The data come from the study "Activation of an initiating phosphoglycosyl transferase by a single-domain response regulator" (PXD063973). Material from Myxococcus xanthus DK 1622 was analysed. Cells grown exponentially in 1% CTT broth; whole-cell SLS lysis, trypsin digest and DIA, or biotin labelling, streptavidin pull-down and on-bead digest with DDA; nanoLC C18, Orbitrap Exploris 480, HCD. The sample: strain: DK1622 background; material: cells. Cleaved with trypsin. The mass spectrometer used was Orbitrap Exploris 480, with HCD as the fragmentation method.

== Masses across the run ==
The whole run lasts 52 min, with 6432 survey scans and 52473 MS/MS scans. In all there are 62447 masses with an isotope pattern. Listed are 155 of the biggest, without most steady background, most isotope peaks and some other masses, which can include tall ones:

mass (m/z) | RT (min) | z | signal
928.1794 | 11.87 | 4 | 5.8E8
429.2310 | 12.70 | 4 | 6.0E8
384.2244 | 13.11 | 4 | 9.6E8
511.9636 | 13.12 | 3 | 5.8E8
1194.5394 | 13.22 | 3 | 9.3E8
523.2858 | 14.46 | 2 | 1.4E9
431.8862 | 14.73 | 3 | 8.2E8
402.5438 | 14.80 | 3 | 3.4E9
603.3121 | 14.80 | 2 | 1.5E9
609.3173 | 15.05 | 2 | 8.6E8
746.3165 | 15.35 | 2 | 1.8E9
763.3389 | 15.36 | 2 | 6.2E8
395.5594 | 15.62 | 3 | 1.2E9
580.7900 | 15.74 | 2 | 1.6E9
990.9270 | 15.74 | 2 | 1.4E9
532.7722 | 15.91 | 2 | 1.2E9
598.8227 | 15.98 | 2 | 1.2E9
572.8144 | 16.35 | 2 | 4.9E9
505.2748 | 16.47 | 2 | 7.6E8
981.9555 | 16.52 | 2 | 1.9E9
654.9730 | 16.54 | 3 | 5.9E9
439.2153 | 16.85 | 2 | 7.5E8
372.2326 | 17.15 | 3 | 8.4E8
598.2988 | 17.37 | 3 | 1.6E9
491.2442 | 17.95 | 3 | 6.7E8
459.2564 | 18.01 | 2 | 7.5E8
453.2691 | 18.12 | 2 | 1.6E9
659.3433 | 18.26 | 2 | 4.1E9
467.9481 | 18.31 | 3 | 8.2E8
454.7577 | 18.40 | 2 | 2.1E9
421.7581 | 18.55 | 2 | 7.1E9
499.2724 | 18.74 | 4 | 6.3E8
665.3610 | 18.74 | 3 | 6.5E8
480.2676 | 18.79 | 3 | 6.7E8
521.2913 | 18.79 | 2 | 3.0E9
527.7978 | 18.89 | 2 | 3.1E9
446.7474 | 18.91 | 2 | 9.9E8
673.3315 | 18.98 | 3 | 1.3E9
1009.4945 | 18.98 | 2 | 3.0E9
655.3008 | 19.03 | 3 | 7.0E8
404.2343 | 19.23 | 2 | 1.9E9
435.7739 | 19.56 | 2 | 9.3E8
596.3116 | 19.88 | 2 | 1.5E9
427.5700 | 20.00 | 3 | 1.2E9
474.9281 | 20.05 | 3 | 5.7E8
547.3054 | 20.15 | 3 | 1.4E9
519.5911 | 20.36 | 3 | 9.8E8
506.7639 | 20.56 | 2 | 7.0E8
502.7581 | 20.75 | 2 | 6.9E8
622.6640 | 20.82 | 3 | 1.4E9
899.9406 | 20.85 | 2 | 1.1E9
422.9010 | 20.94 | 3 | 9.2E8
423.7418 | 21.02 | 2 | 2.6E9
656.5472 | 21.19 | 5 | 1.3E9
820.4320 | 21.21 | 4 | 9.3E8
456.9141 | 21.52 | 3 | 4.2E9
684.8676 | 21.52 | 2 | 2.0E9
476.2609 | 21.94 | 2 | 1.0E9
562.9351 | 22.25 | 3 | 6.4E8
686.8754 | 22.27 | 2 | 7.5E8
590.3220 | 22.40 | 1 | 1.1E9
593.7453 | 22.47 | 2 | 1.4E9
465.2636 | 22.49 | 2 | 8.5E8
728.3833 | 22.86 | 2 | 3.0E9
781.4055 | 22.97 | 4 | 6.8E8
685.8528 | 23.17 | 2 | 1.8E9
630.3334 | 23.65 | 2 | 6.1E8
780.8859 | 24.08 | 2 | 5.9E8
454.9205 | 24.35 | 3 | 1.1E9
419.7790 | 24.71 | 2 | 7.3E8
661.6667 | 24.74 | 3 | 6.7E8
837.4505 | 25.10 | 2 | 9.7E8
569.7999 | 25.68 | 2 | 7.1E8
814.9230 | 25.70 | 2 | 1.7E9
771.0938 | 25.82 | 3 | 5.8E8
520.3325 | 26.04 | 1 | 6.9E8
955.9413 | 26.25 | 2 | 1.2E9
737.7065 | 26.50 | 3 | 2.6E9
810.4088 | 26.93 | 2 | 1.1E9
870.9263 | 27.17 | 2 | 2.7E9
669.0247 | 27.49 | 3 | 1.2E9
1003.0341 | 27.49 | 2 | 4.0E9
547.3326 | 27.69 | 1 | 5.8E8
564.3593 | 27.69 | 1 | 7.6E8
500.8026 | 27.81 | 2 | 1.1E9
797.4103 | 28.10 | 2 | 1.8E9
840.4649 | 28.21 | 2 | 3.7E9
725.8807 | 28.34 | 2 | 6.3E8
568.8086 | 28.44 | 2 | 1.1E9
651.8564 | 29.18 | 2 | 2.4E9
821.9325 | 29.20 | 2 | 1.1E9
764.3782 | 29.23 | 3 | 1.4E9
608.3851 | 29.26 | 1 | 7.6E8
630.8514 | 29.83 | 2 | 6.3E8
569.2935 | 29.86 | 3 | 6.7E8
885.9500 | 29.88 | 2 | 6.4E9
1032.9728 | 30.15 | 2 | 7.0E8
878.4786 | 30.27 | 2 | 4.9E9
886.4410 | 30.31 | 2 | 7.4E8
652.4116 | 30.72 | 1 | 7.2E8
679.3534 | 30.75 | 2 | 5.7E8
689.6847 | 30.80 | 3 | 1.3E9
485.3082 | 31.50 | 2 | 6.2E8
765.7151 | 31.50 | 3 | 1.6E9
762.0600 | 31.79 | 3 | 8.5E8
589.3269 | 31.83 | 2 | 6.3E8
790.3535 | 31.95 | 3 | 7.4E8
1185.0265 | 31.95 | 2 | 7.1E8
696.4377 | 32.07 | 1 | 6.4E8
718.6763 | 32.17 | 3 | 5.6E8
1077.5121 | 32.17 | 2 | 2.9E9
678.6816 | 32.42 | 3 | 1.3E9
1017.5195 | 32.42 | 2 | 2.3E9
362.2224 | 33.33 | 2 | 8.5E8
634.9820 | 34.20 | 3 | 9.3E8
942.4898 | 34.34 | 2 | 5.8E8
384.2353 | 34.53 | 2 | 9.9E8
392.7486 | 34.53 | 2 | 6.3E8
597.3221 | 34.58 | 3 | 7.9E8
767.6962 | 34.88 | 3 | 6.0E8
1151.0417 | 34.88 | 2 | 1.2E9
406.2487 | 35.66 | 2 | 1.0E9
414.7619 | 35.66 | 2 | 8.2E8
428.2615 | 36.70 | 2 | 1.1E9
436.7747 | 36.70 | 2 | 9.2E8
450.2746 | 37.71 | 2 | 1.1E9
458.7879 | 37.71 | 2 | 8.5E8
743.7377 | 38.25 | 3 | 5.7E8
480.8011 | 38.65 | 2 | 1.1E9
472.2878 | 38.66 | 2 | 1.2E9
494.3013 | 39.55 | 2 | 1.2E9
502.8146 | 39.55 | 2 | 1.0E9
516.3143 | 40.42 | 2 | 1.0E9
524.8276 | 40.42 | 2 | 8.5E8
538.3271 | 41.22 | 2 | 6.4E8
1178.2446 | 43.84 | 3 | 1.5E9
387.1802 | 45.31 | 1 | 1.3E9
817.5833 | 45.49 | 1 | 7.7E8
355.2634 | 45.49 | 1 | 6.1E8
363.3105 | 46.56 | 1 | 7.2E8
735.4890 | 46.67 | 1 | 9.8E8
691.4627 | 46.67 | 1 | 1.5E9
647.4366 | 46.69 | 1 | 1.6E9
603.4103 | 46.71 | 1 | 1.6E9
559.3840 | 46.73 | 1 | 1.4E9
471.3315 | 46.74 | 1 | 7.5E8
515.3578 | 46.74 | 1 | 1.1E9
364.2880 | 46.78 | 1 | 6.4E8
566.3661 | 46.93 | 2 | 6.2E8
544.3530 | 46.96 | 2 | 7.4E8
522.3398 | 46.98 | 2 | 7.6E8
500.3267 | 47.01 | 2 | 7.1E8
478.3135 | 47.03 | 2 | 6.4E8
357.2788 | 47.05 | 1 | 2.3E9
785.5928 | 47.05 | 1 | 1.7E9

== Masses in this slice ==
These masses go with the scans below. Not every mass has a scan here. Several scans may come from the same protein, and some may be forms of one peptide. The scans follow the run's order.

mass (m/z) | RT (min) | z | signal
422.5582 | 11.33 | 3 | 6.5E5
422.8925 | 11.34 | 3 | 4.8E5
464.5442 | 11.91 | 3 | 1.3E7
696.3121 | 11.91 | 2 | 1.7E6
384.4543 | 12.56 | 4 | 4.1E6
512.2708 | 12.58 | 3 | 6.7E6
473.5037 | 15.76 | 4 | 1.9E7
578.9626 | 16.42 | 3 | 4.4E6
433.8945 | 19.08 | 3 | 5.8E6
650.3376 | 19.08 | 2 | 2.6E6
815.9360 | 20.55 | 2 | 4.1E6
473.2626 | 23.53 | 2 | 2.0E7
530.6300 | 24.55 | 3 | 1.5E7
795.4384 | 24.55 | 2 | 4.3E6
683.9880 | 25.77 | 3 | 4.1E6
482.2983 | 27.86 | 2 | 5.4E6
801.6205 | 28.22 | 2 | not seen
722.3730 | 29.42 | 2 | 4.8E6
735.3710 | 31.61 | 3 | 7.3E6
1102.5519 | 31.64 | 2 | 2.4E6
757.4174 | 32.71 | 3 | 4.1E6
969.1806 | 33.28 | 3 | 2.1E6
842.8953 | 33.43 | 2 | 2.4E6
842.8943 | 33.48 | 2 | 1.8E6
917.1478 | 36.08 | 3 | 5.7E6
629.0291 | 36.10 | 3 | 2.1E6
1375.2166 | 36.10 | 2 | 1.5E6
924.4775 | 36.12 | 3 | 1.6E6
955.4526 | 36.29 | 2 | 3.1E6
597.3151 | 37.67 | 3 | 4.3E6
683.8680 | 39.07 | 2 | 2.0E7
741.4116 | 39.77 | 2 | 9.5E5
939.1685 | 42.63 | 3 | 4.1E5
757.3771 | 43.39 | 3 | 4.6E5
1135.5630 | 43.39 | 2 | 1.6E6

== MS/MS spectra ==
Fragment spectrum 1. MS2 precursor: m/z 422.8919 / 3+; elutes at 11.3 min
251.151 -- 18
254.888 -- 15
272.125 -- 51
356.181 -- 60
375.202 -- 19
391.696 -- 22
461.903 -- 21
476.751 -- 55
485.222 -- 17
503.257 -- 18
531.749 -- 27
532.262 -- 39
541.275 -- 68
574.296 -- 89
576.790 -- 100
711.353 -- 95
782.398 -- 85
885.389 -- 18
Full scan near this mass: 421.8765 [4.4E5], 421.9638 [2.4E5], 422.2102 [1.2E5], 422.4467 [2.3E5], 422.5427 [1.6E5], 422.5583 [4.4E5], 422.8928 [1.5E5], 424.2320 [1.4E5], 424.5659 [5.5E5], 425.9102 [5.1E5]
Likeliest peptide: LAEAVAHAEAQR isolated at M+1
Match probability: 99%
What each peak is: 576.790 [y11++]; 711.353 [y6]; 574.296 [y5]; 782.398 [y7]; 541.275 [y10++]; 356.181 [y6++]; 476.751 [y9++]; 272.125 [int. AEA]; 532.262 [y10-H2O++]; 391.696 [y7++]; 503.257 [y4]

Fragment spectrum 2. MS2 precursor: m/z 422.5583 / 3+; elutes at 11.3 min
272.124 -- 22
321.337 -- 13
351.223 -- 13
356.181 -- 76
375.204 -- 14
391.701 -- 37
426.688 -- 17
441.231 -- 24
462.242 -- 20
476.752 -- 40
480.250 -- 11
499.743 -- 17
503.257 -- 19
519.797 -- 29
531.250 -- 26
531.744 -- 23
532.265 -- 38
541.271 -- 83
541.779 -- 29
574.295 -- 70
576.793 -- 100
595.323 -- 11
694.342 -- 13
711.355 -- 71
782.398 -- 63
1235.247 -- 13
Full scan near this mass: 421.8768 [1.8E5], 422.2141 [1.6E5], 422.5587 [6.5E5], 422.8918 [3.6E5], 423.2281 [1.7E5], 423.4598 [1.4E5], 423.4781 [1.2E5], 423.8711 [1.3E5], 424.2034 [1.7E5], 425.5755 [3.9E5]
Likeliest peptide: LAEAVAHAEAQR
Match probability: 99%
What each peak is: 576.793 [y11++]; 541.271 [y10++]; 356.181 [y6++]; 711.355 [y6]; 574.295 [y5]; 782.398 [y7]; 476.752 [y9++]; 532.265 [y10-H2O++]; 391.701 [y7++]; 441.231 [y8++]; 272.124 [int. AEA]; 503.257 [y4]

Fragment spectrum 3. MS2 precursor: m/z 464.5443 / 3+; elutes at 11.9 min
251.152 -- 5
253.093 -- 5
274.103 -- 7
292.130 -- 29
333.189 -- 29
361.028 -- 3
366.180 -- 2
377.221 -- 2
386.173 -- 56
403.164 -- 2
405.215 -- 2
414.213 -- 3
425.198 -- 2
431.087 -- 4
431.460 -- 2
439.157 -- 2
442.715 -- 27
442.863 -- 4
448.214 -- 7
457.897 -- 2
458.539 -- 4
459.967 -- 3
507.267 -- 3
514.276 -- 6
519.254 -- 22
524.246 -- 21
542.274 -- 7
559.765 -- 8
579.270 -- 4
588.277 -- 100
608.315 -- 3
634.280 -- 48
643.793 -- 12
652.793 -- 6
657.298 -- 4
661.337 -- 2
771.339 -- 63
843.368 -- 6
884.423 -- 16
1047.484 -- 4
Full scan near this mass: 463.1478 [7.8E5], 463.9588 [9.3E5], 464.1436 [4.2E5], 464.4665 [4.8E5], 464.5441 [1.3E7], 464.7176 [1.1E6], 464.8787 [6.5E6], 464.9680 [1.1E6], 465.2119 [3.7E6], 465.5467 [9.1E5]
Likeliest peptide: SEGAYLHDADGTR
Match probability: 99%
What each peak is: 588.277 [y11++]; 771.339 [y7]; 386.173 [y7++]; 634.280 [y6]; 292.130 [int. GAY]; 333.189 [y3]; 442.715 [y8++]; 519.254 [y5]; 524.246 [y9++]; 884.423 [y8]; 643.793 [y12-H2O++]; 559.765 [y10++]; 274.103 [b3]; 448.214 [y4]; 652.793 [y12++]; 253.093 [int. HD]; 251.152 [int. LH]; 458.539 [p-H2O+++]; 1047.484 [y9]; 579.270 [y11-H2O++]; 414.213 [int. YLH]; 439.157 [int. HDAD]; 405.215 [int. GAYL]; 366.180 [int. LHD]

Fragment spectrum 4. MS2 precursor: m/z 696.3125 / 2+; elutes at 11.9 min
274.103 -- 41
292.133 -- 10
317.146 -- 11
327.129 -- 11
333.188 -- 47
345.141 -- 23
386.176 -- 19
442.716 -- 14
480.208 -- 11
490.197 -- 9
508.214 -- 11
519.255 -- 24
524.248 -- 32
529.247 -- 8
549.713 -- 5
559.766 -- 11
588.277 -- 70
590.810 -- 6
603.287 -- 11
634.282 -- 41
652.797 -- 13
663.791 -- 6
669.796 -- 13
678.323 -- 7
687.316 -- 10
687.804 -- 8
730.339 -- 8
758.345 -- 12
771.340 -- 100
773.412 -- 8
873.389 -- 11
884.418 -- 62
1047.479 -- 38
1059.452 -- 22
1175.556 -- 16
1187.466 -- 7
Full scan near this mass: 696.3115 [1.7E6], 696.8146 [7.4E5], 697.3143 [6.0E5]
The same neutral mass as scan 3, in a different charge state and at about the same time. The peaks in common include scan 3's y7++, y8, y8++, y9, y9++, y10++, y11++ and y12++.
Likeliest peptide: SEGAYLHDADGTR
Match probability: 99%
What each peak is: 771.340 [y7]; 588.277 [y11++]; 884.418 [y8]; 333.188 [y3]; 634.282 [y6]; 274.103 [b3]; 1047.479 [y9]; 524.248 [y9++]; 519.255 [y5]; 345.141 [b4]; 1059.452 [b10]; 386.176 [y7++]; 1175.556 [y11]; 442.716 [y8++]; 652.797 [y12++]; 758.345 [b7]; 327.129 [b4-H2O]; 317.146 [a4]; 873.389 [b8]; 508.214 [b5]; 603.287 [b6-H2O]; 559.766 [y10++]; 480.208 [a5]; 687.316 [p-H2O++]; 490.197 [b5-H2O]; 687.804 [p-NH3++]

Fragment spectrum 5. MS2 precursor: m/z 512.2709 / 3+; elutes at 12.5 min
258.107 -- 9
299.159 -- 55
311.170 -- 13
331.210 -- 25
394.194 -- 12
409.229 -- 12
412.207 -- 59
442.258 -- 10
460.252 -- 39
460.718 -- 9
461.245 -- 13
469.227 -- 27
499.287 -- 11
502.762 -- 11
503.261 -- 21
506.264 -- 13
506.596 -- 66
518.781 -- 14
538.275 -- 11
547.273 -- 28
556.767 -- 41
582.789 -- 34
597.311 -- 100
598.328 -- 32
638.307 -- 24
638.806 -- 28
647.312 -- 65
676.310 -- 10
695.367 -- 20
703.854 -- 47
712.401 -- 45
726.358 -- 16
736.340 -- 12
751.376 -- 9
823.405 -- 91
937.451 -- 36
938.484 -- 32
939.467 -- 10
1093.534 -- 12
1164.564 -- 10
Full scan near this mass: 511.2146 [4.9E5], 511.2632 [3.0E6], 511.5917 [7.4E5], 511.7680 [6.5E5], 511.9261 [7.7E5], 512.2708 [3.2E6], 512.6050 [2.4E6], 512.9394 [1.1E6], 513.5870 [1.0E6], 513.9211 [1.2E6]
Likeliest peptide: KLEAGVNPEHEVGR
Match probability: 99%
What each peak is: 597.311 [y5]; 823.405 [y7]; 506.596 [p-NH3+++]; 647.312 [y12++]; 412.207 [y7++]; 299.159 [y5++]; 703.854 [y13++]; 712.401 [b7]; 460.252 [y4]; 937.451 [y8]; 582.789 [y11++]; 938.484 [b9]; 638.806 [y12-NH3++]; 547.273 [y10++]; 469.227 [y8++]; 331.210 [y3]; 638.307 [y12-H2O++]; 695.367 [b7-NH3]; 726.358 [y6]; 311.170 [int. VNP]; 461.245 [b9-NH3++]; 506.264 [p-H2O+++]; 1093.534 [y10]; 499.287 [b5]; 538.275 [b10++]; 442.258 [b4]; 1164.564 [y11]; 258.107 [int. EAG]; 460.718 [y8-NH3++]

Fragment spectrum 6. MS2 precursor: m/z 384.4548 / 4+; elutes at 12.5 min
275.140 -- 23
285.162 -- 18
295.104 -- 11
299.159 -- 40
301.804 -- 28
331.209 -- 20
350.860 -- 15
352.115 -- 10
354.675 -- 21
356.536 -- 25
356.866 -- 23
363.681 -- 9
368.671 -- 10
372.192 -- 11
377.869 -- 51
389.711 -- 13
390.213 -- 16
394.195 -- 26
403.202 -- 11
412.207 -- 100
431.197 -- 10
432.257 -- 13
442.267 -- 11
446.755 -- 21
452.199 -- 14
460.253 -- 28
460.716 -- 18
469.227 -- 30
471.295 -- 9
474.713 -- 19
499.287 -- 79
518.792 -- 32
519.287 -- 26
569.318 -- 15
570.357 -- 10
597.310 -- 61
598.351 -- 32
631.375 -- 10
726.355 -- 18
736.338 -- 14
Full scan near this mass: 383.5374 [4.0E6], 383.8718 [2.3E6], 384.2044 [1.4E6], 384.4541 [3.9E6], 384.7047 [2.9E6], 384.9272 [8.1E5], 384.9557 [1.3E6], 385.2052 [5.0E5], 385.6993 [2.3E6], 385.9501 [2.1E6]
Same neutral mass as scan 5, in a different charge state and at about the same time. The peaks in common include scan 5's b5, y3, y4, y5, y5++, y6, y7++ and y8++.
Likeliest peptide: KLEAGVNPEHEVGR
Match probability: 99%
What each peak is: 412.207 [y7++]; 499.287 [b5]; 597.310 [y5]; 299.159 [y5++]; 598.351 [b6]; 469.227 [y8++]; 460.253 [y4]; 275.140 [y7+++]; 354.675 [y6-H2O++]; 331.209 [y3]; 726.355 [y6]; 460.716 [y8-NH3++]; 442.267 [b4]; 403.202 [y7-H2O++]; 363.681 [y6++]; 471.295 [a5]

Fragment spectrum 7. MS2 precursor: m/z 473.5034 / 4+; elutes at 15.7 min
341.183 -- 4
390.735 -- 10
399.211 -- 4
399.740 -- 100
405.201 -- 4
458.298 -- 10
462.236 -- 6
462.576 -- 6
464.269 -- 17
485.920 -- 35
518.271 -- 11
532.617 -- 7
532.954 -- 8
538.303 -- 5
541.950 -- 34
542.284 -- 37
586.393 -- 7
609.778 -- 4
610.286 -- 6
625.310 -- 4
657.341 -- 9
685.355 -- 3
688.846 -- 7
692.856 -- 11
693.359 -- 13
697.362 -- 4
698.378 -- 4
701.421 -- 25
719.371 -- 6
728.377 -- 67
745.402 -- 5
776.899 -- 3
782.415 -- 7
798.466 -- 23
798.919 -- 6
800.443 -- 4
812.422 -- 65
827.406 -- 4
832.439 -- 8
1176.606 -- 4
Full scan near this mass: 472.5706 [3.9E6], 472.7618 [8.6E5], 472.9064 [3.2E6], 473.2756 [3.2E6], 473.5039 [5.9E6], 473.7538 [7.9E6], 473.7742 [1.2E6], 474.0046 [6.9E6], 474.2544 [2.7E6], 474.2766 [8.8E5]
Likeliest peptide: no peptide assigned

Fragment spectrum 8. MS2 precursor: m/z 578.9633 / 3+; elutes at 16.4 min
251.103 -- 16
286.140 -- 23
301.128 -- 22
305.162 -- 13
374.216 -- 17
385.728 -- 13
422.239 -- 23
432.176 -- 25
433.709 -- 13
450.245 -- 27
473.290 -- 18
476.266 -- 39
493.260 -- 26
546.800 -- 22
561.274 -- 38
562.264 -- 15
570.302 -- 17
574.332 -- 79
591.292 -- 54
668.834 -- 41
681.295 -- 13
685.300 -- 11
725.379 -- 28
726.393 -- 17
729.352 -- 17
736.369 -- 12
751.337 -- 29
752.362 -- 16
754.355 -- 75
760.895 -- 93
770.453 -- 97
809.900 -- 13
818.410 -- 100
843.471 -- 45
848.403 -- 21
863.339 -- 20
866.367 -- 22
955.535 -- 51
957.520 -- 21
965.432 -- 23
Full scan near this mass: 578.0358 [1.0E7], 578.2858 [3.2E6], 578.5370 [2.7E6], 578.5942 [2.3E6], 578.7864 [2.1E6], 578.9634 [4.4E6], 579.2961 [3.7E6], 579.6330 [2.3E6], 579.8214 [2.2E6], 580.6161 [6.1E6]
Likeliest peptide: VDALDEHGQPVTVQAR
Match probability: 99%
What each peak is: 818.410 [y15++]; 770.453 [y7]; 760.895 [y14++]; 574.332 [y5]; 955.535 [y9]; 668.834 [y12++]; 725.379 [y13++]; 965.432 [b9]; 286.140 [b3]; 546.800 [y10++]; 374.216 [y3]; 385.728 [y7++]; 809.900 [y15-NH3++]; 736.369 [b14-H2O++]

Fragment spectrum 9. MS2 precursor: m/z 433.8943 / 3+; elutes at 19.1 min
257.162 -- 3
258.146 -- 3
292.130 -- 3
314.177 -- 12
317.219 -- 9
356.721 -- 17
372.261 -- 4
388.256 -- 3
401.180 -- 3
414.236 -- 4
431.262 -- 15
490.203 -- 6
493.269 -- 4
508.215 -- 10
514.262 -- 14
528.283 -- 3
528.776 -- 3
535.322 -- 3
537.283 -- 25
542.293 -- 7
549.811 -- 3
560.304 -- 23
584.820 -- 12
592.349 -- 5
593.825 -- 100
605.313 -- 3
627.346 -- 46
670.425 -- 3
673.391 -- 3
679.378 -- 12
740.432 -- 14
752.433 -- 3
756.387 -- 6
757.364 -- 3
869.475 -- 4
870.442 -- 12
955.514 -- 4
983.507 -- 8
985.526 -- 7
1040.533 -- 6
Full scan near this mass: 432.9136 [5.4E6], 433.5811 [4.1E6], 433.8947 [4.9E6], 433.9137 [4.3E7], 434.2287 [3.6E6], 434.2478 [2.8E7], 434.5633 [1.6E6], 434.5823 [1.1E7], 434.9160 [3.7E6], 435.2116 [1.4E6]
Likeliest peptide: HPGESISGFIQK
Match probability: 90%
What each peak is: 679.378 [y6]; 508.215 [b5]; 490.203 [b5-H2O]; 592.349 [y5]; 258.146 [y2-NH3]; 257.162 [y2-H2O]; 388.256 [y3]; 535.322 [y4]

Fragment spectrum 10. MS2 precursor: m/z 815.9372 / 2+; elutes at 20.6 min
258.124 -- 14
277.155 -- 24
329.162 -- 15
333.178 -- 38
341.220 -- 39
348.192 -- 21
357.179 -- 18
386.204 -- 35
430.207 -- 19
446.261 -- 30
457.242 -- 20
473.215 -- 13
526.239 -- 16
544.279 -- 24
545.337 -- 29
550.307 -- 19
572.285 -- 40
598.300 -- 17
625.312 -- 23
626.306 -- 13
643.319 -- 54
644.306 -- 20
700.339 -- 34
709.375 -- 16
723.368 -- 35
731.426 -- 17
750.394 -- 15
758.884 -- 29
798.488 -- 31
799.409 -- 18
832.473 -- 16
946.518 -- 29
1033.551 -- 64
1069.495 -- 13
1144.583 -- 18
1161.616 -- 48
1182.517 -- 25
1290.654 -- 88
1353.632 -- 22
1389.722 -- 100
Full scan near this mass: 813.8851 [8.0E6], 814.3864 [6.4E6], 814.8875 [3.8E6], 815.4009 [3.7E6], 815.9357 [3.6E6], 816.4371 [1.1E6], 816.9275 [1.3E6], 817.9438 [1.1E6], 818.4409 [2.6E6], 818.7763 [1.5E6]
Likeliest peptide: LQVEQSNTSVVLGEK
Match probability: 99%
What each peak is: 1389.722 [y13]; 1290.654 [y12]; 1033.551 [y10]; 1161.616 [y11]; 341.220 [b3]; 333.178 [y3]; 446.261 [y4]; 545.337 [y5]; 946.518 [y9]; 1144.583 [y11-NH3]; 357.179 [int. QVE]; 799.409 [b7]; 731.426 [y7]; 832.473 [y8]; 750.394 [y14-H2O++]; 1069.495 [b10-NH3]

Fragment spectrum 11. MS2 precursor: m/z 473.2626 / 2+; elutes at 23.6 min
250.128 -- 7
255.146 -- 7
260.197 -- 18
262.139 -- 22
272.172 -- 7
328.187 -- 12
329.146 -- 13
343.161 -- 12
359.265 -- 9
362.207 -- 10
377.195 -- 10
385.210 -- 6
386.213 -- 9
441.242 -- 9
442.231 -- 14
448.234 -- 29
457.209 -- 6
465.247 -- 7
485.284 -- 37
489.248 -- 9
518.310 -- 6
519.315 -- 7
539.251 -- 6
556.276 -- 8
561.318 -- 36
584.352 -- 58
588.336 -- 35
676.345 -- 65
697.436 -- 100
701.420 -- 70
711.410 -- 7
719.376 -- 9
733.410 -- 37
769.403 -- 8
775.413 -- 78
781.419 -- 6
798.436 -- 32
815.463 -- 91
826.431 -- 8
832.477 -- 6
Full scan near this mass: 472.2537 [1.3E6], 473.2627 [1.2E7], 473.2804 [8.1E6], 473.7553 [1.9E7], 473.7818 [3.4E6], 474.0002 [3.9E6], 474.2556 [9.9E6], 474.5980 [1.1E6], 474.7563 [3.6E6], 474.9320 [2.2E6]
Likeliest peptide: LAAELAAMR
Match probability: 60%
What each peak is: 561.318 [y5]; 448.234 [y4]; 377.195 [y3]; 385.210 [b4]
Likely interfering peptide: TFLVVNPR, charge 2, m/z 473.28; its peaks: 272.172 [y2]; 362.207 [b3]; 386.213 [y3]; 485.284 [y4]; 584.352 [y5]; 697.436 [y6]

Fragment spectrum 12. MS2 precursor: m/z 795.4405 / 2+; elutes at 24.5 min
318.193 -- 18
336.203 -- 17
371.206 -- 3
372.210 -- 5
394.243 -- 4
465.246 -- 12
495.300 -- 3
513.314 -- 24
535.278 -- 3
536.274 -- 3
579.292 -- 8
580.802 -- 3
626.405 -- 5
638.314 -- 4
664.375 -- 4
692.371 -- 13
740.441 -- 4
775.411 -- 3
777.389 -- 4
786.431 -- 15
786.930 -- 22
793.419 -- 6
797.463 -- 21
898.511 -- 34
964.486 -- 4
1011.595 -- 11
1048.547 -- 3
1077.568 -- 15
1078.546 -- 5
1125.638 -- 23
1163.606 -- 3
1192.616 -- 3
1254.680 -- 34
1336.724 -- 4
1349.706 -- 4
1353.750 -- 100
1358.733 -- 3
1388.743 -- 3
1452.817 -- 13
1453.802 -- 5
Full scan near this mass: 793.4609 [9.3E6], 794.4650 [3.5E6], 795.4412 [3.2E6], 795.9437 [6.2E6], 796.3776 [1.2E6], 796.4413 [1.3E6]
Likeliest peptide: HVVENLTGNLPALGR
Match probability: 99%
What each peak is: 1353.750 [y13]; 898.511 [y9]; 1254.680 [y12]; 513.314 [y5]; 1125.638 [y11]; 786.930 [p-NH3++]; 797.463 [y8]; 318.193 [b3-H2O]; 336.203 [b3]; 786.431 [p-H2O++]; 1077.568 [b10]; 692.371 [b6]; 1452.817 [y14]; 465.246 [b4]; 1011.595 [y10]; 579.292 [b5]; 793.419 [b7]; 964.486 [b9]; 1336.724 [y13-NH3]; 664.375 [a6]; 740.441 [y7]; 1358.733 [b13]; 775.411 [b7-H2O]

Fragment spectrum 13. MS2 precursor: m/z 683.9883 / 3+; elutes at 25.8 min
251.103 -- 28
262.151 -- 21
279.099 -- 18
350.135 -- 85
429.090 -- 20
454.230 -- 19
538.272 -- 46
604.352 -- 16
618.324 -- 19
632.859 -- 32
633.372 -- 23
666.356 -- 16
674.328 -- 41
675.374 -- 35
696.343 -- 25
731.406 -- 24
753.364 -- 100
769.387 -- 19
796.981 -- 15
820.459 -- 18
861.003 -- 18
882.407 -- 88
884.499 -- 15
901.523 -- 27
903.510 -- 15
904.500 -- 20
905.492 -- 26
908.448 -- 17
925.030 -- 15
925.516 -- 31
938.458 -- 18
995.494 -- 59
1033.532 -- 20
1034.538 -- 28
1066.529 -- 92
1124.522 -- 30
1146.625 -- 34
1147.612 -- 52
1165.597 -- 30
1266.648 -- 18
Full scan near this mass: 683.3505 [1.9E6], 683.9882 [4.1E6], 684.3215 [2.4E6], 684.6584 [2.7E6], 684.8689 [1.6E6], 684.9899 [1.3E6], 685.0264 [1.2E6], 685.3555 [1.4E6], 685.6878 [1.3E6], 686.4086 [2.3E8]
Likeliest peptide: SFDYAEATVALEGGTPHER
Match probability: 99%
What each peak is: 753.364 [y7]; 1066.529 [y10]; 882.407 [y8]; 350.135 [b3]; 995.494 [y9]; 538.272 [y4]; 1165.597 [y11]; 251.103 [int. DY-CO]; 696.343 [y6]; 769.387 [y15++]; 279.099 [int. DY]; 1266.648 [y12]

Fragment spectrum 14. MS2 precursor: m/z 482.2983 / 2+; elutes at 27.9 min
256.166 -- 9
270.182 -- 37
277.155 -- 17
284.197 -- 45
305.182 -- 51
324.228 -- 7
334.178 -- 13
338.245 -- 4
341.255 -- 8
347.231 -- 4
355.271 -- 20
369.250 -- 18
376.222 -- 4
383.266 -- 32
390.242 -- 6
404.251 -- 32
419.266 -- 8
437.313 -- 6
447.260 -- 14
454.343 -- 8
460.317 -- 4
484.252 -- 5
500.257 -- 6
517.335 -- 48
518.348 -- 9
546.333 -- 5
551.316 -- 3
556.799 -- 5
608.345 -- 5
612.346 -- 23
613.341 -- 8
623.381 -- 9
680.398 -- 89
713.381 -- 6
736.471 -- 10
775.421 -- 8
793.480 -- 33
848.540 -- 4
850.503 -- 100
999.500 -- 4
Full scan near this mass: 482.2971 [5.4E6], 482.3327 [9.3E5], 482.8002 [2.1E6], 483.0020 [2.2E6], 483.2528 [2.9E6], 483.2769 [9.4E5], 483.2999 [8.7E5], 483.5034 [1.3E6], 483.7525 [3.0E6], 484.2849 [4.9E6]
Likeliest peptide: LGLYLVTGK
Match probability: 99%
What each peak is: 850.503 [y8]; 680.398 [y6]; 305.182 [y3]; 517.335 [y5]; 284.197 [b3]; 793.480 [y7]; 404.251 [y4]; 277.155 [int. LY]; 447.260 [b4]; 334.178 [int. GLY]; 419.266 [a4]; 390.242 [int. LYL]; 376.222 [int. YLV]

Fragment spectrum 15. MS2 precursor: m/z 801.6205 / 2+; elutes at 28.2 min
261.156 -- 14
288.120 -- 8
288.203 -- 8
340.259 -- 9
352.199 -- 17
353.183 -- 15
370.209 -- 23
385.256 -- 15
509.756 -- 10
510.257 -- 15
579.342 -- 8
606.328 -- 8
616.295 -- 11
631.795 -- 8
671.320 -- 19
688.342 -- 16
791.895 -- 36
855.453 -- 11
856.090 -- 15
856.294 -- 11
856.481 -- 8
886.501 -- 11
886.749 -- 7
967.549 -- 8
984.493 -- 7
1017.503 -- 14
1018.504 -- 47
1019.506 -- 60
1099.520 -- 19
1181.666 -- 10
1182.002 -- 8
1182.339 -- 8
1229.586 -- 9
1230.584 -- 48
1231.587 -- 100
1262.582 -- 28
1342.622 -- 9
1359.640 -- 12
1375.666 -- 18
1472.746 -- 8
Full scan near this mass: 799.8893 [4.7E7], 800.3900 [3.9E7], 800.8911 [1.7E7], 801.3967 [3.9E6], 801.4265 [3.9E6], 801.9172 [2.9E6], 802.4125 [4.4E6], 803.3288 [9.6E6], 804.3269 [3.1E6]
Likeliest peptide: none found

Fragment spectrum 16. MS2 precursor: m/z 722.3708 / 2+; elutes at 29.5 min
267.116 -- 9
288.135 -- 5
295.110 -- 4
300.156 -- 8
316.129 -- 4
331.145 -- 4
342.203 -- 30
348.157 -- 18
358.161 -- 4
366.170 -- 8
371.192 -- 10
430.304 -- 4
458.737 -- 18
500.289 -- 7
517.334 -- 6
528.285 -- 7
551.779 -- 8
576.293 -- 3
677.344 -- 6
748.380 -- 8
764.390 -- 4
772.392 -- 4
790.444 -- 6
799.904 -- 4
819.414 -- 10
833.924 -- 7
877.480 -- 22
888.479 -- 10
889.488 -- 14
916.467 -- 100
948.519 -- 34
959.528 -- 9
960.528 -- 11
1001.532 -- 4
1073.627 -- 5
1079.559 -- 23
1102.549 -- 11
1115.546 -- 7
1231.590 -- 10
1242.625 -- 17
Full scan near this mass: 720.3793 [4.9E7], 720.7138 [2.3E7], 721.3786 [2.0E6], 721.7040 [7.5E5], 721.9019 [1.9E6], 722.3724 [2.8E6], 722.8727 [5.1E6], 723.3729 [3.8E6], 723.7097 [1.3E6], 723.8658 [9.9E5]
Likeliest peptide: VLEWPAATC[+57.0215]ALGR
Match probability: 99%
What each peak is: 916.467 [y9]; 342.203 [b3]; 458.737 [y9++]; 1102.549 [y10]; 819.414 [y8]; 1231.590 [y11]; 748.380 [y7]; 551.779 [y10++]; 528.285 [b4]; 500.289 [a4]; 677.344 [y6]; 288.135 [int. EW-CO]; 316.129 [int. EW]; 576.293 [y5]
Likely interfering peptide: TTYMASC[+57.0215]ISGLIK, charge 2, m/z 722.86; its peaks: 430.304 [y4]; 517.334 [y5]; 877.480 [y8]; 948.519 [y9]; 1079.559 [y10]; 1242.625 [y11]

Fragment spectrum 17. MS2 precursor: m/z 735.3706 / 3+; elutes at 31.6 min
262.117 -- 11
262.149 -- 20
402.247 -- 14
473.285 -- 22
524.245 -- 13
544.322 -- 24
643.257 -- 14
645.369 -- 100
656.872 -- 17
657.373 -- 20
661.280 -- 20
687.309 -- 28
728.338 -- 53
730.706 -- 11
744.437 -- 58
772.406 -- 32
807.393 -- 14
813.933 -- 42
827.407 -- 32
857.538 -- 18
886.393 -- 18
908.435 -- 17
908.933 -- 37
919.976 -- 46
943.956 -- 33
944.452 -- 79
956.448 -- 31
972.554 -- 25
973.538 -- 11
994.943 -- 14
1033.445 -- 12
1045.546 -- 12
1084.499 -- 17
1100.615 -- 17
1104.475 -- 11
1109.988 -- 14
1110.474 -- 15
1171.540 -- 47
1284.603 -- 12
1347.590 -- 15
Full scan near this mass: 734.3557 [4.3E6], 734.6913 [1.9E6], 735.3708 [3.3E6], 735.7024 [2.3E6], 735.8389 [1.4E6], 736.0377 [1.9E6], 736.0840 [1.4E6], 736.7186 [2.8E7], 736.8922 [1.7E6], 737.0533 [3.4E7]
Likeliest peptide: ASGAESGTPQFAQDLVTAAVQR
Match probability: 99%
What each peak is: 645.369 [y6]; 744.437 [y7]; 813.933 [y15-H2O++]; 687.309 [int. PQFAQD]; 972.554 [y9]; 544.322 [y5]; 473.285 [y4]; 661.280 [b8]; 886.393 [b10]; 1100.615 [y10]; 1347.590 [b14]; 402.247 [y3]

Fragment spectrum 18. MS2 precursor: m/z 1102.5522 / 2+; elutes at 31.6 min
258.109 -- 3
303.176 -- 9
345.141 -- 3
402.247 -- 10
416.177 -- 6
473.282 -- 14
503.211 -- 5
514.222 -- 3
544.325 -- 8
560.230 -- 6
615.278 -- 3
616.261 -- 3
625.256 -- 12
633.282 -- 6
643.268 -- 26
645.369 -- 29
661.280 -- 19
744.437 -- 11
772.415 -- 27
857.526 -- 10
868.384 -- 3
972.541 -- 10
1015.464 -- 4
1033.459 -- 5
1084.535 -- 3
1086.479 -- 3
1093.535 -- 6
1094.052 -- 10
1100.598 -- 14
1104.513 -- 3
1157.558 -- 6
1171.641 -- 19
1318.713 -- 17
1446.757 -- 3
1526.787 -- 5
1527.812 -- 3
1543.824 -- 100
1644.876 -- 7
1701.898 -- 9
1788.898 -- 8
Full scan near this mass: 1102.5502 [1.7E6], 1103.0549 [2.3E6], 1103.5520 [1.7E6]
Same neutral mass as scan 17, in a different charge state and at about the same time. Shared peaks include that scan's b8, y3, y4, y5, y6, y7, y9 and y10.
Likeliest peptide: ASGAESGTPQFAQDLVTAAVQR
Match probability: 98%
What each peak is: 1543.824 [y14]; 645.369 [y6]; 772.415 [y14++]; 643.268 [b8-H2O]; 1171.641 [y11]; 661.280 [b8]; 1318.713 [y12]; 1100.598 [y10]; 473.282 [y4]; 744.437 [y7]; 972.541 [y9]; 402.247 [y3]; 857.526 [y8]; 1094.052 [p-NH3++]; 303.176 [y2]; 1701.898 [y16]; 544.325 [y5]; 1788.898 [y17]; 1644.876 [y15]; 560.230 [b7]; 1093.535 [p-H2O++]; 633.282 [a8]; 416.177 [b5]; 503.211 [b6]; 1033.459 [b11]; 1526.787 [y14-NH3]; 1015.464 [b11-H2O]; 1104.513 [b12]; 1446.757 [y13]; 345.141 [int. SGAE]; 258.109 [int. GAE]; 1086.479 [b12-H2O]; 868.384 [b10-H2O]

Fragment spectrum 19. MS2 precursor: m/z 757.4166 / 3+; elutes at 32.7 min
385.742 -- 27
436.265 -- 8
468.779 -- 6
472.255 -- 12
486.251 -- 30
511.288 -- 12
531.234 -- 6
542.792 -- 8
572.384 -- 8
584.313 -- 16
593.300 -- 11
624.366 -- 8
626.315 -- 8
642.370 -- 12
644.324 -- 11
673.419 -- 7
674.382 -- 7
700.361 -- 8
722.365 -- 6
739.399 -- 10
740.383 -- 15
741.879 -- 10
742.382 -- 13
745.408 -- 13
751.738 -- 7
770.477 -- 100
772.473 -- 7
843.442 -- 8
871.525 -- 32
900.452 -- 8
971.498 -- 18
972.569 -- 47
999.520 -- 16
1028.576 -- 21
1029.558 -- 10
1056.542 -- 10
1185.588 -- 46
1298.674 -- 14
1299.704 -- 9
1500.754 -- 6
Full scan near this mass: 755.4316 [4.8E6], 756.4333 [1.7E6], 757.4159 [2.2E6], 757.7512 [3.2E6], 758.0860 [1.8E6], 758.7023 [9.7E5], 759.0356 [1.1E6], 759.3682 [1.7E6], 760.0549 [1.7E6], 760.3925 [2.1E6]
Likeliest peptide: DVPVRFEGVGELTTPTGAALLK
Match probability: 99%
What each peak is: 770.477 [y8]; 972.569 [y10]; 1185.588 [b11]; 871.525 [y9]; 385.742 [y8++]; 1028.576 [y20++]; 999.520 [b9]; 1298.674 [b12]; 742.382 [b14-NH3++]; 511.288 [int. PTGAAL]; 593.300 [b11++]; 741.879 [b14-H2O++]; 1056.542 [b10]; 843.442 [b7]; 572.384 [y6]; 900.452 [b8]; 436.265 [y9++]; 700.361 [b13++]; 751.738 [p-NH3+++]; 673.419 [y7]; 1500.754 [b14]

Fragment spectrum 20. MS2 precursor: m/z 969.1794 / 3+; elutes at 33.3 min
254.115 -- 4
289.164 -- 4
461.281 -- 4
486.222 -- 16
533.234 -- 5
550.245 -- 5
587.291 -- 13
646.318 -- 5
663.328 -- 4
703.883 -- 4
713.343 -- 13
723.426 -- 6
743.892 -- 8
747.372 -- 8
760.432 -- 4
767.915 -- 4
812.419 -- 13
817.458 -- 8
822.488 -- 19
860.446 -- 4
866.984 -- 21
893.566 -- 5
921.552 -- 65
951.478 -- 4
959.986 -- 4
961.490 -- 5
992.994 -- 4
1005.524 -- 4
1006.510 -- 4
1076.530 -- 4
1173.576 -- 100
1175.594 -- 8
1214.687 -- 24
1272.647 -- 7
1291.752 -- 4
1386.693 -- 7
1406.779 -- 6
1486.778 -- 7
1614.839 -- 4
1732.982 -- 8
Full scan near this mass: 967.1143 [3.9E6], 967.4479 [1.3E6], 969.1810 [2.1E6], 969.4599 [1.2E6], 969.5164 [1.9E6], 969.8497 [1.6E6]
Likeliest peptide: RLVAPDAVVPSSVDLNVPDTLTLEDGGR
Match probability: 99%
What each peak is: 1173.576 [y11]; 921.552 [b9]; 866.984 [b17++]; 822.488 [b8]; 486.222 [int. PSSVD]; 587.291 [y11++]; 817.458 [b16++]; 747.372 [y7]; 1732.982 [b17]; 1386.693 [y13]; 1272.647 [y12]; 1406.779 [b14]; 723.426 [b7]; 961.490 [y9]; 646.318 [y6]; 533.234 [y5]; 893.566 [a9]; 703.883 [b14++]; 760.432 [b15++]; 1076.530 [y10]; 992.994 [y19++]; 461.281 [b9++]; 1291.752 [b13]; 289.164 [y3]; 860.446 [y8]

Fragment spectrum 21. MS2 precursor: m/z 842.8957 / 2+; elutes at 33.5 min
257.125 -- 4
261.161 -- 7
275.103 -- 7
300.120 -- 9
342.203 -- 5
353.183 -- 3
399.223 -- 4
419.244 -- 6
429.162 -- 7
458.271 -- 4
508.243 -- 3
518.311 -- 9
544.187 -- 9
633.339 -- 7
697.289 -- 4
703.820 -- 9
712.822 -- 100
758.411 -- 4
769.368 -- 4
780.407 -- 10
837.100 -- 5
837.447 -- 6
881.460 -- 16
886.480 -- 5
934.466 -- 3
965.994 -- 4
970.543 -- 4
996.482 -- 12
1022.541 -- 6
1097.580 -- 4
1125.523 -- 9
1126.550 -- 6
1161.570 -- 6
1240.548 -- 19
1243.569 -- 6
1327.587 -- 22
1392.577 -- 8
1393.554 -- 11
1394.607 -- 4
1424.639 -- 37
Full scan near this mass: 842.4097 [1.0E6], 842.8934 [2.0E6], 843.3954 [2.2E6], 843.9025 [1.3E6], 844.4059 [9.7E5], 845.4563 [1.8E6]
Likeliest peptide: FLPSDEDTFDVMLR
Match probability: 99%
What each peak is: 712.822 [y12++]; 1424.639 [y12]; 1327.587 [y11]; 1240.548 [y10]; 881.460 [y7]; 996.482 [y8]; 780.407 [y6]; 703.820 [y12-H2O++]; 300.120 [int. PSD]; 544.187 [int. PSDED]; 518.311 [y4]; 1125.523 [y9]; 261.161 [b2]; 633.339 [y5]; 429.162 [int. PSDE]; 419.244 [y3]; 769.368 [y13++]

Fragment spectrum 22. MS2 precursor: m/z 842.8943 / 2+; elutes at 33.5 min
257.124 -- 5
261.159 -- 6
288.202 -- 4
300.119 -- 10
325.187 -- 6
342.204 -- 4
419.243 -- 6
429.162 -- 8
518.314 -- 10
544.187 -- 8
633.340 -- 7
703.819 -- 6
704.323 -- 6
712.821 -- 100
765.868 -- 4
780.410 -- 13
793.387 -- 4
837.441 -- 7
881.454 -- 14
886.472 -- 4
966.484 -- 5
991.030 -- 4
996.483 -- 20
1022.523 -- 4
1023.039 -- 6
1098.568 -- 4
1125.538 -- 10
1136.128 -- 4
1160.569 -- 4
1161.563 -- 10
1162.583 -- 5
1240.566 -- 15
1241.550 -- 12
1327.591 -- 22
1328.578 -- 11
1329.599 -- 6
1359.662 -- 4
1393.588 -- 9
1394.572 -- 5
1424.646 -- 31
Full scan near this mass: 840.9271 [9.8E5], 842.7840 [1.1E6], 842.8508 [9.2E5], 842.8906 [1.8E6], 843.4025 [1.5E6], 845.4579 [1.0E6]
Same precursor as scan 21 and at about the same time. Recurring here: scan 21's y6, y7, y8, y9, y10, y11, y12 and y12++.
Likeliest peptide: FLPSDEDTFDVMLR
Match probability: 99%
What each peak is: 712.821 [y12++]; 1424.646 [y12]; 1327.591 [y11]; 996.483 [y8]; 1240.566 [y10]; 881.454 [y7]; 780.410 [y6]; 1125.538 [y9]; 518.314 [y4]; 300.119 [int. PSD]; 544.187 [int. PSDED]; 429.162 [int. PSDE]; 633.340 [y5]; 704.323 [y12-H2O++ 13C]; 703.819 [y12-H2O++]; 419.243 [y3]; 261.159 [b2]; 288.202 [y2]

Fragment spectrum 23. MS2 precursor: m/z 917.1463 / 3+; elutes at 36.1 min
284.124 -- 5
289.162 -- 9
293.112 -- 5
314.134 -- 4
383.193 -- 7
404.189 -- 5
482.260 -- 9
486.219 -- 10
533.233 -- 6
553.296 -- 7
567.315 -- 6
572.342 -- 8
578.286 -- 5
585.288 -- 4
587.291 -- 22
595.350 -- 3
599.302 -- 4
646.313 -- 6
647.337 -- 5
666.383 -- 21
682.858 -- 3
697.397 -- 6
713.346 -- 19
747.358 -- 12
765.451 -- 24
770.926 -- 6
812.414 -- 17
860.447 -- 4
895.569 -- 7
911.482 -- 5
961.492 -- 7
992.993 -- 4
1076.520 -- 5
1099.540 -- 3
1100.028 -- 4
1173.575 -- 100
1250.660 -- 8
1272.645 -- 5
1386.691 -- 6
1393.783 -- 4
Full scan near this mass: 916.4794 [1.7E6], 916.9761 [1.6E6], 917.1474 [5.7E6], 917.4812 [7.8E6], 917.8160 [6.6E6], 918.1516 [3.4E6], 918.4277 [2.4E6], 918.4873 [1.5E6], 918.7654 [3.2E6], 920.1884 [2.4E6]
Relative to scan 20, this peptide measures about 156.10 Da lighter. Recurring here: that scan's y8, y9, y10, y11, y11++, y12, y13 and y19++. Moved by the same mass: scan 20's b7 to 567.315 (b6 here), b8 to 666.383 (b7 here), b9 to 765.451 (b8 here), b14 to 1250.660 (b13 here).
Likeliest peptide: LVAPDAVVPSSVDLNVPDTLTLEDGGR
Match probability: 99%
What each peak is: 1173.575 [y11]; 765.451 [b8]; 587.291 [y11++]; 666.383 [b7]; 747.358 [y7]; 486.219 [int. PSSVD]; 482.260 [int. PDAVV]; 289.162 [y3]; 1250.660 [b13]; 961.492 [y9]; 383.193 [int. VAPD]; 1386.691 [y13]; 533.233 [y5]; 567.315 [b6]; 646.313 [y6]; 1272.645 [y12]; 284.124 [int. APD]; 1076.520 [y10]; 404.189 [y4]; 578.286 [y11-H2O++]; 314.134 [int. PDT]; 599.302 [int. PSSVDL]; 992.993 [y19++]; 860.447 [y8]

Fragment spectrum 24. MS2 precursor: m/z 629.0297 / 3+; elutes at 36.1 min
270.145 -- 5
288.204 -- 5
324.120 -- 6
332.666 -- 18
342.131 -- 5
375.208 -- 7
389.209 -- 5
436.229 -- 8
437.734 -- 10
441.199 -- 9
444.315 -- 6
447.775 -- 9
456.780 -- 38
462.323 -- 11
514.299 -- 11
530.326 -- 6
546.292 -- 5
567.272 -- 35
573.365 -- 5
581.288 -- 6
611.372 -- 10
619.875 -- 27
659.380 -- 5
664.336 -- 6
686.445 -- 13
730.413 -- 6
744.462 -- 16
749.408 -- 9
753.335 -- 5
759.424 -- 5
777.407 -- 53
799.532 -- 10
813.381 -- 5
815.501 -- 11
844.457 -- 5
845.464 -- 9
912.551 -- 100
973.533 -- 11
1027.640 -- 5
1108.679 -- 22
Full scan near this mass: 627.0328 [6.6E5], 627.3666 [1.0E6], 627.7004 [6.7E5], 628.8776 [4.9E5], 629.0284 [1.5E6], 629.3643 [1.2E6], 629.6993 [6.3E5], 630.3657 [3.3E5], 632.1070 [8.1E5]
Likeliest peptide: VAHGAMPIPVPATLELLR
Match probability: 99%
What each peak is: 912.551 [y8]; 777.407 [b8]; 456.780 [y8++]; 567.272 [b6]; 1108.679 [y10]; 332.666 [b7++]; 744.462 [y6]; 815.501 [y7]; 973.533 [b10]; 437.734 [b9++]; 447.775 [y8-H2O++]; 436.229 [b5]; 530.326 [y4]; 270.145 [int. PAT]; 389.209 [b8++]; 288.204 [y2]
Likely interfering peptide: QTEVILEALLK, charge 2, m/z 628.88; its peaks: 573.365 [y5]; 686.445 [y6]; 799.532 [y7]; 1027.640 [y9]

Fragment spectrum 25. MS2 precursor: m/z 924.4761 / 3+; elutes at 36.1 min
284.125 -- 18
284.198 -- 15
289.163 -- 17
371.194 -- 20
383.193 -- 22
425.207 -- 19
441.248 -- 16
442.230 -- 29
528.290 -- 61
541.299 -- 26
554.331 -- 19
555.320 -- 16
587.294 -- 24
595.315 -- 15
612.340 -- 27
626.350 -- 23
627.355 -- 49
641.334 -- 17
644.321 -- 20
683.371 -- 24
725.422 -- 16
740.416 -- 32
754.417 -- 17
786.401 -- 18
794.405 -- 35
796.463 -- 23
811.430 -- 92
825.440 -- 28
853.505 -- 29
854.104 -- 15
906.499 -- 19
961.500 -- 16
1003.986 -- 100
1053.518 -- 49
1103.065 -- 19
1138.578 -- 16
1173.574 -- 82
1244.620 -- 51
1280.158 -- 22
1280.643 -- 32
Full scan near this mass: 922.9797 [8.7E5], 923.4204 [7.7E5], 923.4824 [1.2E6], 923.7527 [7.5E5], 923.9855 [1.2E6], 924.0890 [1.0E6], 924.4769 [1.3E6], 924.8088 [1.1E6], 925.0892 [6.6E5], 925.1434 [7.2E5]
Likeliest peptide: LVAPDAVVPSSVDLNVPDTLTLEDGGR with a sodium ion in place of a proton (+21.982 Da) (unlocalised)
Match probability: 40%
What each peak is: 1003.986 [y19++]; 1173.574 [y11]; 1244.620 [y24++]; 1053.518 [y20++]; 587.294 [y11++]; 383.193 [int. VAPD]; 371.194 [int. VPSS]; 1103.065 [y21++]; 284.125 [int. APD]; 289.163 [y3]; 961.500 [y9]; 1138.578 [y22++]; 284.198 [b3]

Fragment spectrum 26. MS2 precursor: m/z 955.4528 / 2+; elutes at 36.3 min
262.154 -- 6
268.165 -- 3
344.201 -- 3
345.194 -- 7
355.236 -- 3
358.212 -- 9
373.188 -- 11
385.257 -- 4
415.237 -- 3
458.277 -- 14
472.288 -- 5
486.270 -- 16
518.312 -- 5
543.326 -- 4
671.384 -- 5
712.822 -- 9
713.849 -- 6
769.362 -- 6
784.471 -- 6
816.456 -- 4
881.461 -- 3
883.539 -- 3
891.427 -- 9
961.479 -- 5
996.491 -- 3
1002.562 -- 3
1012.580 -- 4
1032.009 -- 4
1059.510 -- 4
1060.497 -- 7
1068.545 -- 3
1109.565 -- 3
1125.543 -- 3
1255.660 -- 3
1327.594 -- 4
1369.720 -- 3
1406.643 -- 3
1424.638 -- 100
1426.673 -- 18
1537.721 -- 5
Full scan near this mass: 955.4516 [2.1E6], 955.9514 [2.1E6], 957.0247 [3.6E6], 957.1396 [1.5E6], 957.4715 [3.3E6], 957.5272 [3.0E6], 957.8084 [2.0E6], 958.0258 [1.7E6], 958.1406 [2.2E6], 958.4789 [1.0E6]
Compared with scan 21, the neutral mass is about 225.11 Da heavier. The peaks in common include that scan's y4, y7, y8, y9, y11, y12, y12++ and y13++. Shifted by that mass: that scan's b2 to 486.270 (b5 here).
Likeliest peptide: GAPFLPSDEDTFDVMLR
Match probability: 99%
What each peak is: 1424.638 [y12]; 486.270 [b5]; 458.277 [a5]; 373.188 [b4]; 712.822 [y12++]; 358.212 [int. PFL]; 891.427 [y15++]; 345.194 [a4]; 769.362 [y13++]; 1537.721 [y13]; 518.312 [y4]; 1327.594 [y11]; 996.491 [y8]; 881.461 [y7]; 1125.543 [y9]; 1406.643 [y12-H2O]; 344.201 [int. VML]

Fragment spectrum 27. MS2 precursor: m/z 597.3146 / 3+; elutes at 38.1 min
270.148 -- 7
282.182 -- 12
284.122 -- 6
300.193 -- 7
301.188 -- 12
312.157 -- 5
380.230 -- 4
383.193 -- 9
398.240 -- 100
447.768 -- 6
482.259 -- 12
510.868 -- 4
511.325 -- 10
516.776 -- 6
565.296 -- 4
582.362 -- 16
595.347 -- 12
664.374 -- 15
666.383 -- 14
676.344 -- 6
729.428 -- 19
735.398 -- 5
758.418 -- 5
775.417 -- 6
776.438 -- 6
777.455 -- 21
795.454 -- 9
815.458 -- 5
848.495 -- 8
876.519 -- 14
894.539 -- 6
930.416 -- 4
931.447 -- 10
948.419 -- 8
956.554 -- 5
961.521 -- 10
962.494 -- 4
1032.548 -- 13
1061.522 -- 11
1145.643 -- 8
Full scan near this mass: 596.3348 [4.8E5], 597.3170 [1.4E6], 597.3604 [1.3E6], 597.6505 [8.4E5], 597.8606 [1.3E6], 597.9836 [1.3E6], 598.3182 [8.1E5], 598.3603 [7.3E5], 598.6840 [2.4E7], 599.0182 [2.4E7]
Likeliest peptide: unidentified

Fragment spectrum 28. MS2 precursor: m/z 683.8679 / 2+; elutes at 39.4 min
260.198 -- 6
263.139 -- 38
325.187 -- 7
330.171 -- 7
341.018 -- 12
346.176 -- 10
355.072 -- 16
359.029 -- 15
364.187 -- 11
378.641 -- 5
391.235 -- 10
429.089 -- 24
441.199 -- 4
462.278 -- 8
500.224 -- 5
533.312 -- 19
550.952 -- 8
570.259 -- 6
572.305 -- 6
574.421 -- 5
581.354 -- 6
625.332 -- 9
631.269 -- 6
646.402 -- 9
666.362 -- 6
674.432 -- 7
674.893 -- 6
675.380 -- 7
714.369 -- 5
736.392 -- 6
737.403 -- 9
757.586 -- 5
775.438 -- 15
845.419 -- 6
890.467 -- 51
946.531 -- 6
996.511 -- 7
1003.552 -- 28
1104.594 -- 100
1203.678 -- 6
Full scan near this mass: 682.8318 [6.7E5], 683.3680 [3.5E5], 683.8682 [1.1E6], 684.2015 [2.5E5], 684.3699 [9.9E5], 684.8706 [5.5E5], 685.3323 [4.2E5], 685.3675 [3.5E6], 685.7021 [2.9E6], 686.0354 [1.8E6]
Likeliest peptide: YVTLDEIAAMIK
Match probability: 99%
What each peak is: 1104.594 [y10]; 890.467 [y8]; 263.139 [b2]; 1003.552 [y9]; 533.312 [y5]; 775.438 [y7]; 364.187 [b3]; 391.235 [y3]; 346.176 [b3-H2O]; 646.402 [y6]; 462.278 [y4]; 1203.678 [y11]; 260.198 [y2]

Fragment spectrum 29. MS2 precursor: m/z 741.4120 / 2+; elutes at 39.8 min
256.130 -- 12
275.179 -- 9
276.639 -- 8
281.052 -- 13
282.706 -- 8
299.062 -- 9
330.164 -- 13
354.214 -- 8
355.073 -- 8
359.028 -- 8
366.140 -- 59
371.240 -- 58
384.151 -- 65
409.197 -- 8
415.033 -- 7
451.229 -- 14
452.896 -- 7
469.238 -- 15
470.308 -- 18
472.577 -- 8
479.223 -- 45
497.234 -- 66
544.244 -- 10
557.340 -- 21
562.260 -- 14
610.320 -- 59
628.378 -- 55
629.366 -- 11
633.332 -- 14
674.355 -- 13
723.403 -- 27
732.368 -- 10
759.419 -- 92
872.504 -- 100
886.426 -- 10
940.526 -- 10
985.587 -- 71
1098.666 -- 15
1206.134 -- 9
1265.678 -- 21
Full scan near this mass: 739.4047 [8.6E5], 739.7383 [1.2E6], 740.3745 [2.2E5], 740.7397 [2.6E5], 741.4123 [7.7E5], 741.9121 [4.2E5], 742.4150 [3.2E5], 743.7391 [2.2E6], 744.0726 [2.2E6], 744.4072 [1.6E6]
Likeliest peptide: [-17.0265]-QGNTLLLMASVPVR
Match probability: 99%
What each peak is: 872.504 [y8]; 759.419 [y7]; 985.587 [y9]; 497.234 [b5]; 384.151 [b4]; 366.140 [b4-H2O]; 610.320 [b6]; 371.240 [y3]; 628.378 [y6]; 479.223 [b5-H2O]; 723.403 [b7]; 557.340 [y5]; 470.308 [y4]; 469.238 [a5]; 1098.666 [y10]; 354.214 [y3-NH3]

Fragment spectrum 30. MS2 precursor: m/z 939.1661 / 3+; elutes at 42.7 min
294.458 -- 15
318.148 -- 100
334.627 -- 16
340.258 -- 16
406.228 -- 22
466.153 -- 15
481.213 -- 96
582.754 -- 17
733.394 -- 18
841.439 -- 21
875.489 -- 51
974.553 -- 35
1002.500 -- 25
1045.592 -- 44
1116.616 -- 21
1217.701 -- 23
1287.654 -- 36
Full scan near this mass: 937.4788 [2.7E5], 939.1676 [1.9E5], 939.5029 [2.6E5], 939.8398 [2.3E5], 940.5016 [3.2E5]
Likeliest peptide: ILLYDDPTAGLDPLTTAAVNEIITTGK
Match probability: 90%
What each peak is: 875.489 [y8]; 1045.592 [y10]; 1287.654 [b12]; 974.553 [y9]; 1002.500 [b9]; 406.228 [y4]; 1116.616 [y11]; 340.258 [b3]

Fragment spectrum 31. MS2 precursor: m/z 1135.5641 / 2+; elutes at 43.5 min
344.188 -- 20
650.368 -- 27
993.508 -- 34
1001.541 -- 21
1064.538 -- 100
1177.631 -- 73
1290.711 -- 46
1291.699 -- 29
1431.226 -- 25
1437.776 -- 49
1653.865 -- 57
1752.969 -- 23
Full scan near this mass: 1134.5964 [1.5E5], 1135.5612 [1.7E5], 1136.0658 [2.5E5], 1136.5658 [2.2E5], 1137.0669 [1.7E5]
Likeliest peptide: EATSEVDTFLIADEVFTGLGR
Match probability: 90%
What each peak is: 1064.538 [y10]; 1177.631 [y11]; 1653.865 [y15]; 1437.776 [y13]; 1290.711 [y12]; 993.508 [y9]; 650.368 [y6]

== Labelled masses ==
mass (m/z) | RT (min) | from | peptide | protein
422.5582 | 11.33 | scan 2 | LAEAVAHAEAQR | Methyltransferase type 11 domain-containing protein (Q1D2B3)
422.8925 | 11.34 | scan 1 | LAEAVAHAEAQR isolated at M+1 | Methyltransferase type 11 domain-containing protein (Q1D2B3)
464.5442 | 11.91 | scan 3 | SEGAYLHDADGTR | bioA
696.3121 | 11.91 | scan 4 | SEGAYLHDADGTR | bioA
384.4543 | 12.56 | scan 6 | KLEAGVNPEHEVGR | Maltokinase (Q1D653)
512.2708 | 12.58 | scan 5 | KLEAGVNPEHEVGR | Maltokinase (Q1D653)
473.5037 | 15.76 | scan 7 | unassigned | -
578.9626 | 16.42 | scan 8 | VDALDEHGQPVTVQAR | def
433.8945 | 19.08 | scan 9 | HPGESISGFIQK | Transcriptional regulator (Q1D072)
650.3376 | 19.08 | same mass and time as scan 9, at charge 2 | HPGESISGFIQK | Transcriptional regulator (Q1D072)
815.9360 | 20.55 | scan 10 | LQVEQSNTSVVLGEK | Maltokinase (Q1D653)
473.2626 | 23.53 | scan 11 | LAAELAAMR (uncertain) | Methyltransferase type 11 domain-containing protein (Q1D2B3), if the peptide is right
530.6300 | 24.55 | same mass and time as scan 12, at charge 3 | HVVENLTGNLPALGR | Transcriptional regulator (Q1D072)
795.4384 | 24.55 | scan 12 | HVVENLTGNLPALGR | Transcriptional regulator (Q1D072)
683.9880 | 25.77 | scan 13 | SFDYAEATVALEGGTPHER | Maltokinase (Q1D653)
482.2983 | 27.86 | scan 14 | LGLYLVTGK | Lipoprotein (Q1DC89)
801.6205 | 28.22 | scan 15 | unassigned | -
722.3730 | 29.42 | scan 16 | VLEWPAATC[+57.0215]ALGR | Lipoprotein (Q1DC89)
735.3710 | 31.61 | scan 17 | ASGAESGTPQFAQDLVTAAVQR | Lipoprotein (Q1DC89)
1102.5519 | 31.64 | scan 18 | ASGAESGTPQFAQDLVTAAVQR | Lipoprotein (Q1DC89)
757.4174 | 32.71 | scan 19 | DVPVRFEGVGELTTPTGAALLK | MXAN_6689
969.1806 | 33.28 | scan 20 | RLVAPDAVVPSSVDLNVPDTLTLEDGGR | Lipoprotein (Q1DC89)
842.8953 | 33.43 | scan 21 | FLPSDEDTFDVMLR | Maltokinase (Q1D653)
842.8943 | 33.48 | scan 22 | FLPSDEDTFDVMLR | Maltokinase (Q1D653)
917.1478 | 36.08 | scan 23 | LVAPDAVVPSSVDLNVPDTLTLEDGGR | Lipoprotein (Q1DC89)
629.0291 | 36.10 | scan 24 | VAHGAMPIPVPATLELLR | MXAN_6689
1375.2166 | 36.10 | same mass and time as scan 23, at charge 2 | LVAPDAVVPSSVDLNVPDTLTLEDGGR | Lipoprotein (Q1DC89)
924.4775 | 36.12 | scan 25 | LVAPDAVVPSSVDLNVPDTLTLEDGGR plus a sodium ion in place of a proton (+21.982 Da), site not determined (only a guess) | Lipoprotein (Q1DC89), if the peptide is right
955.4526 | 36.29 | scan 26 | GAPFLPSDEDTFDVMLR | Maltokinase (Q1D653)
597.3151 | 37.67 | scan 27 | unassigned | -
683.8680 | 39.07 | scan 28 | YVTLDEIAAMIK | Transcriptional regulator (Q1D072)
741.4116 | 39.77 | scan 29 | [-17.0265]-QGNTLLLMASVPVR | Lipoprotein (Q1DC89)
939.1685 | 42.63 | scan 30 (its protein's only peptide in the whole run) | ILLYDDPTAGLDPLTTAAVNEIITTGK | ABC transporter, ATP-binding protein (Q1CW84) (rests on one peptide)
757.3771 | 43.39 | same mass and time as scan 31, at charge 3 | EATSEVDTFLIADEVFTGLGR | bioA
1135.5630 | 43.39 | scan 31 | EATSEVDTFLIADEVFTGLGR | bioA

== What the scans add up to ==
- Scans 3, 4 and 31: 2 peptides of Adenosylmethionine-8-amino-7-oxononanoate aminotransferase (bioA, Q1DFH5). These scans cover residues 36-48 and 244-264 of its 443 residues.
- Scans 5, 6, 10, 13, 21, 22 and 26: 5 peptides of Maltokinase (MXAN_3683, Q1D653). These scans cover residues 125-139, 147-160, 356-374 and 392-408 of its 444 residues.
- Scans 9, 12 and 28: 3 peptides of Transcriptional regulator (MXAN_5814, Q1D072). These scans cover residues 33-44, 90-101 and 182-196 of its 225 residues.
- Scans 14, 16, 17, 18, 20, 23 and 29: 6 peptides of Lipoprotein (MXAN_1477, Q1DC89). These scans cover residues 122-157, 255-282, 307-315 and 320-332 of its 371 residues. Scan 25 may belong here too.
- Scans 19 and 24: 2 peptides of Putative nickel insertion protein (MXAN_6689, Q8VQZ3). These scans cover residues 162-201 of its 390 residues.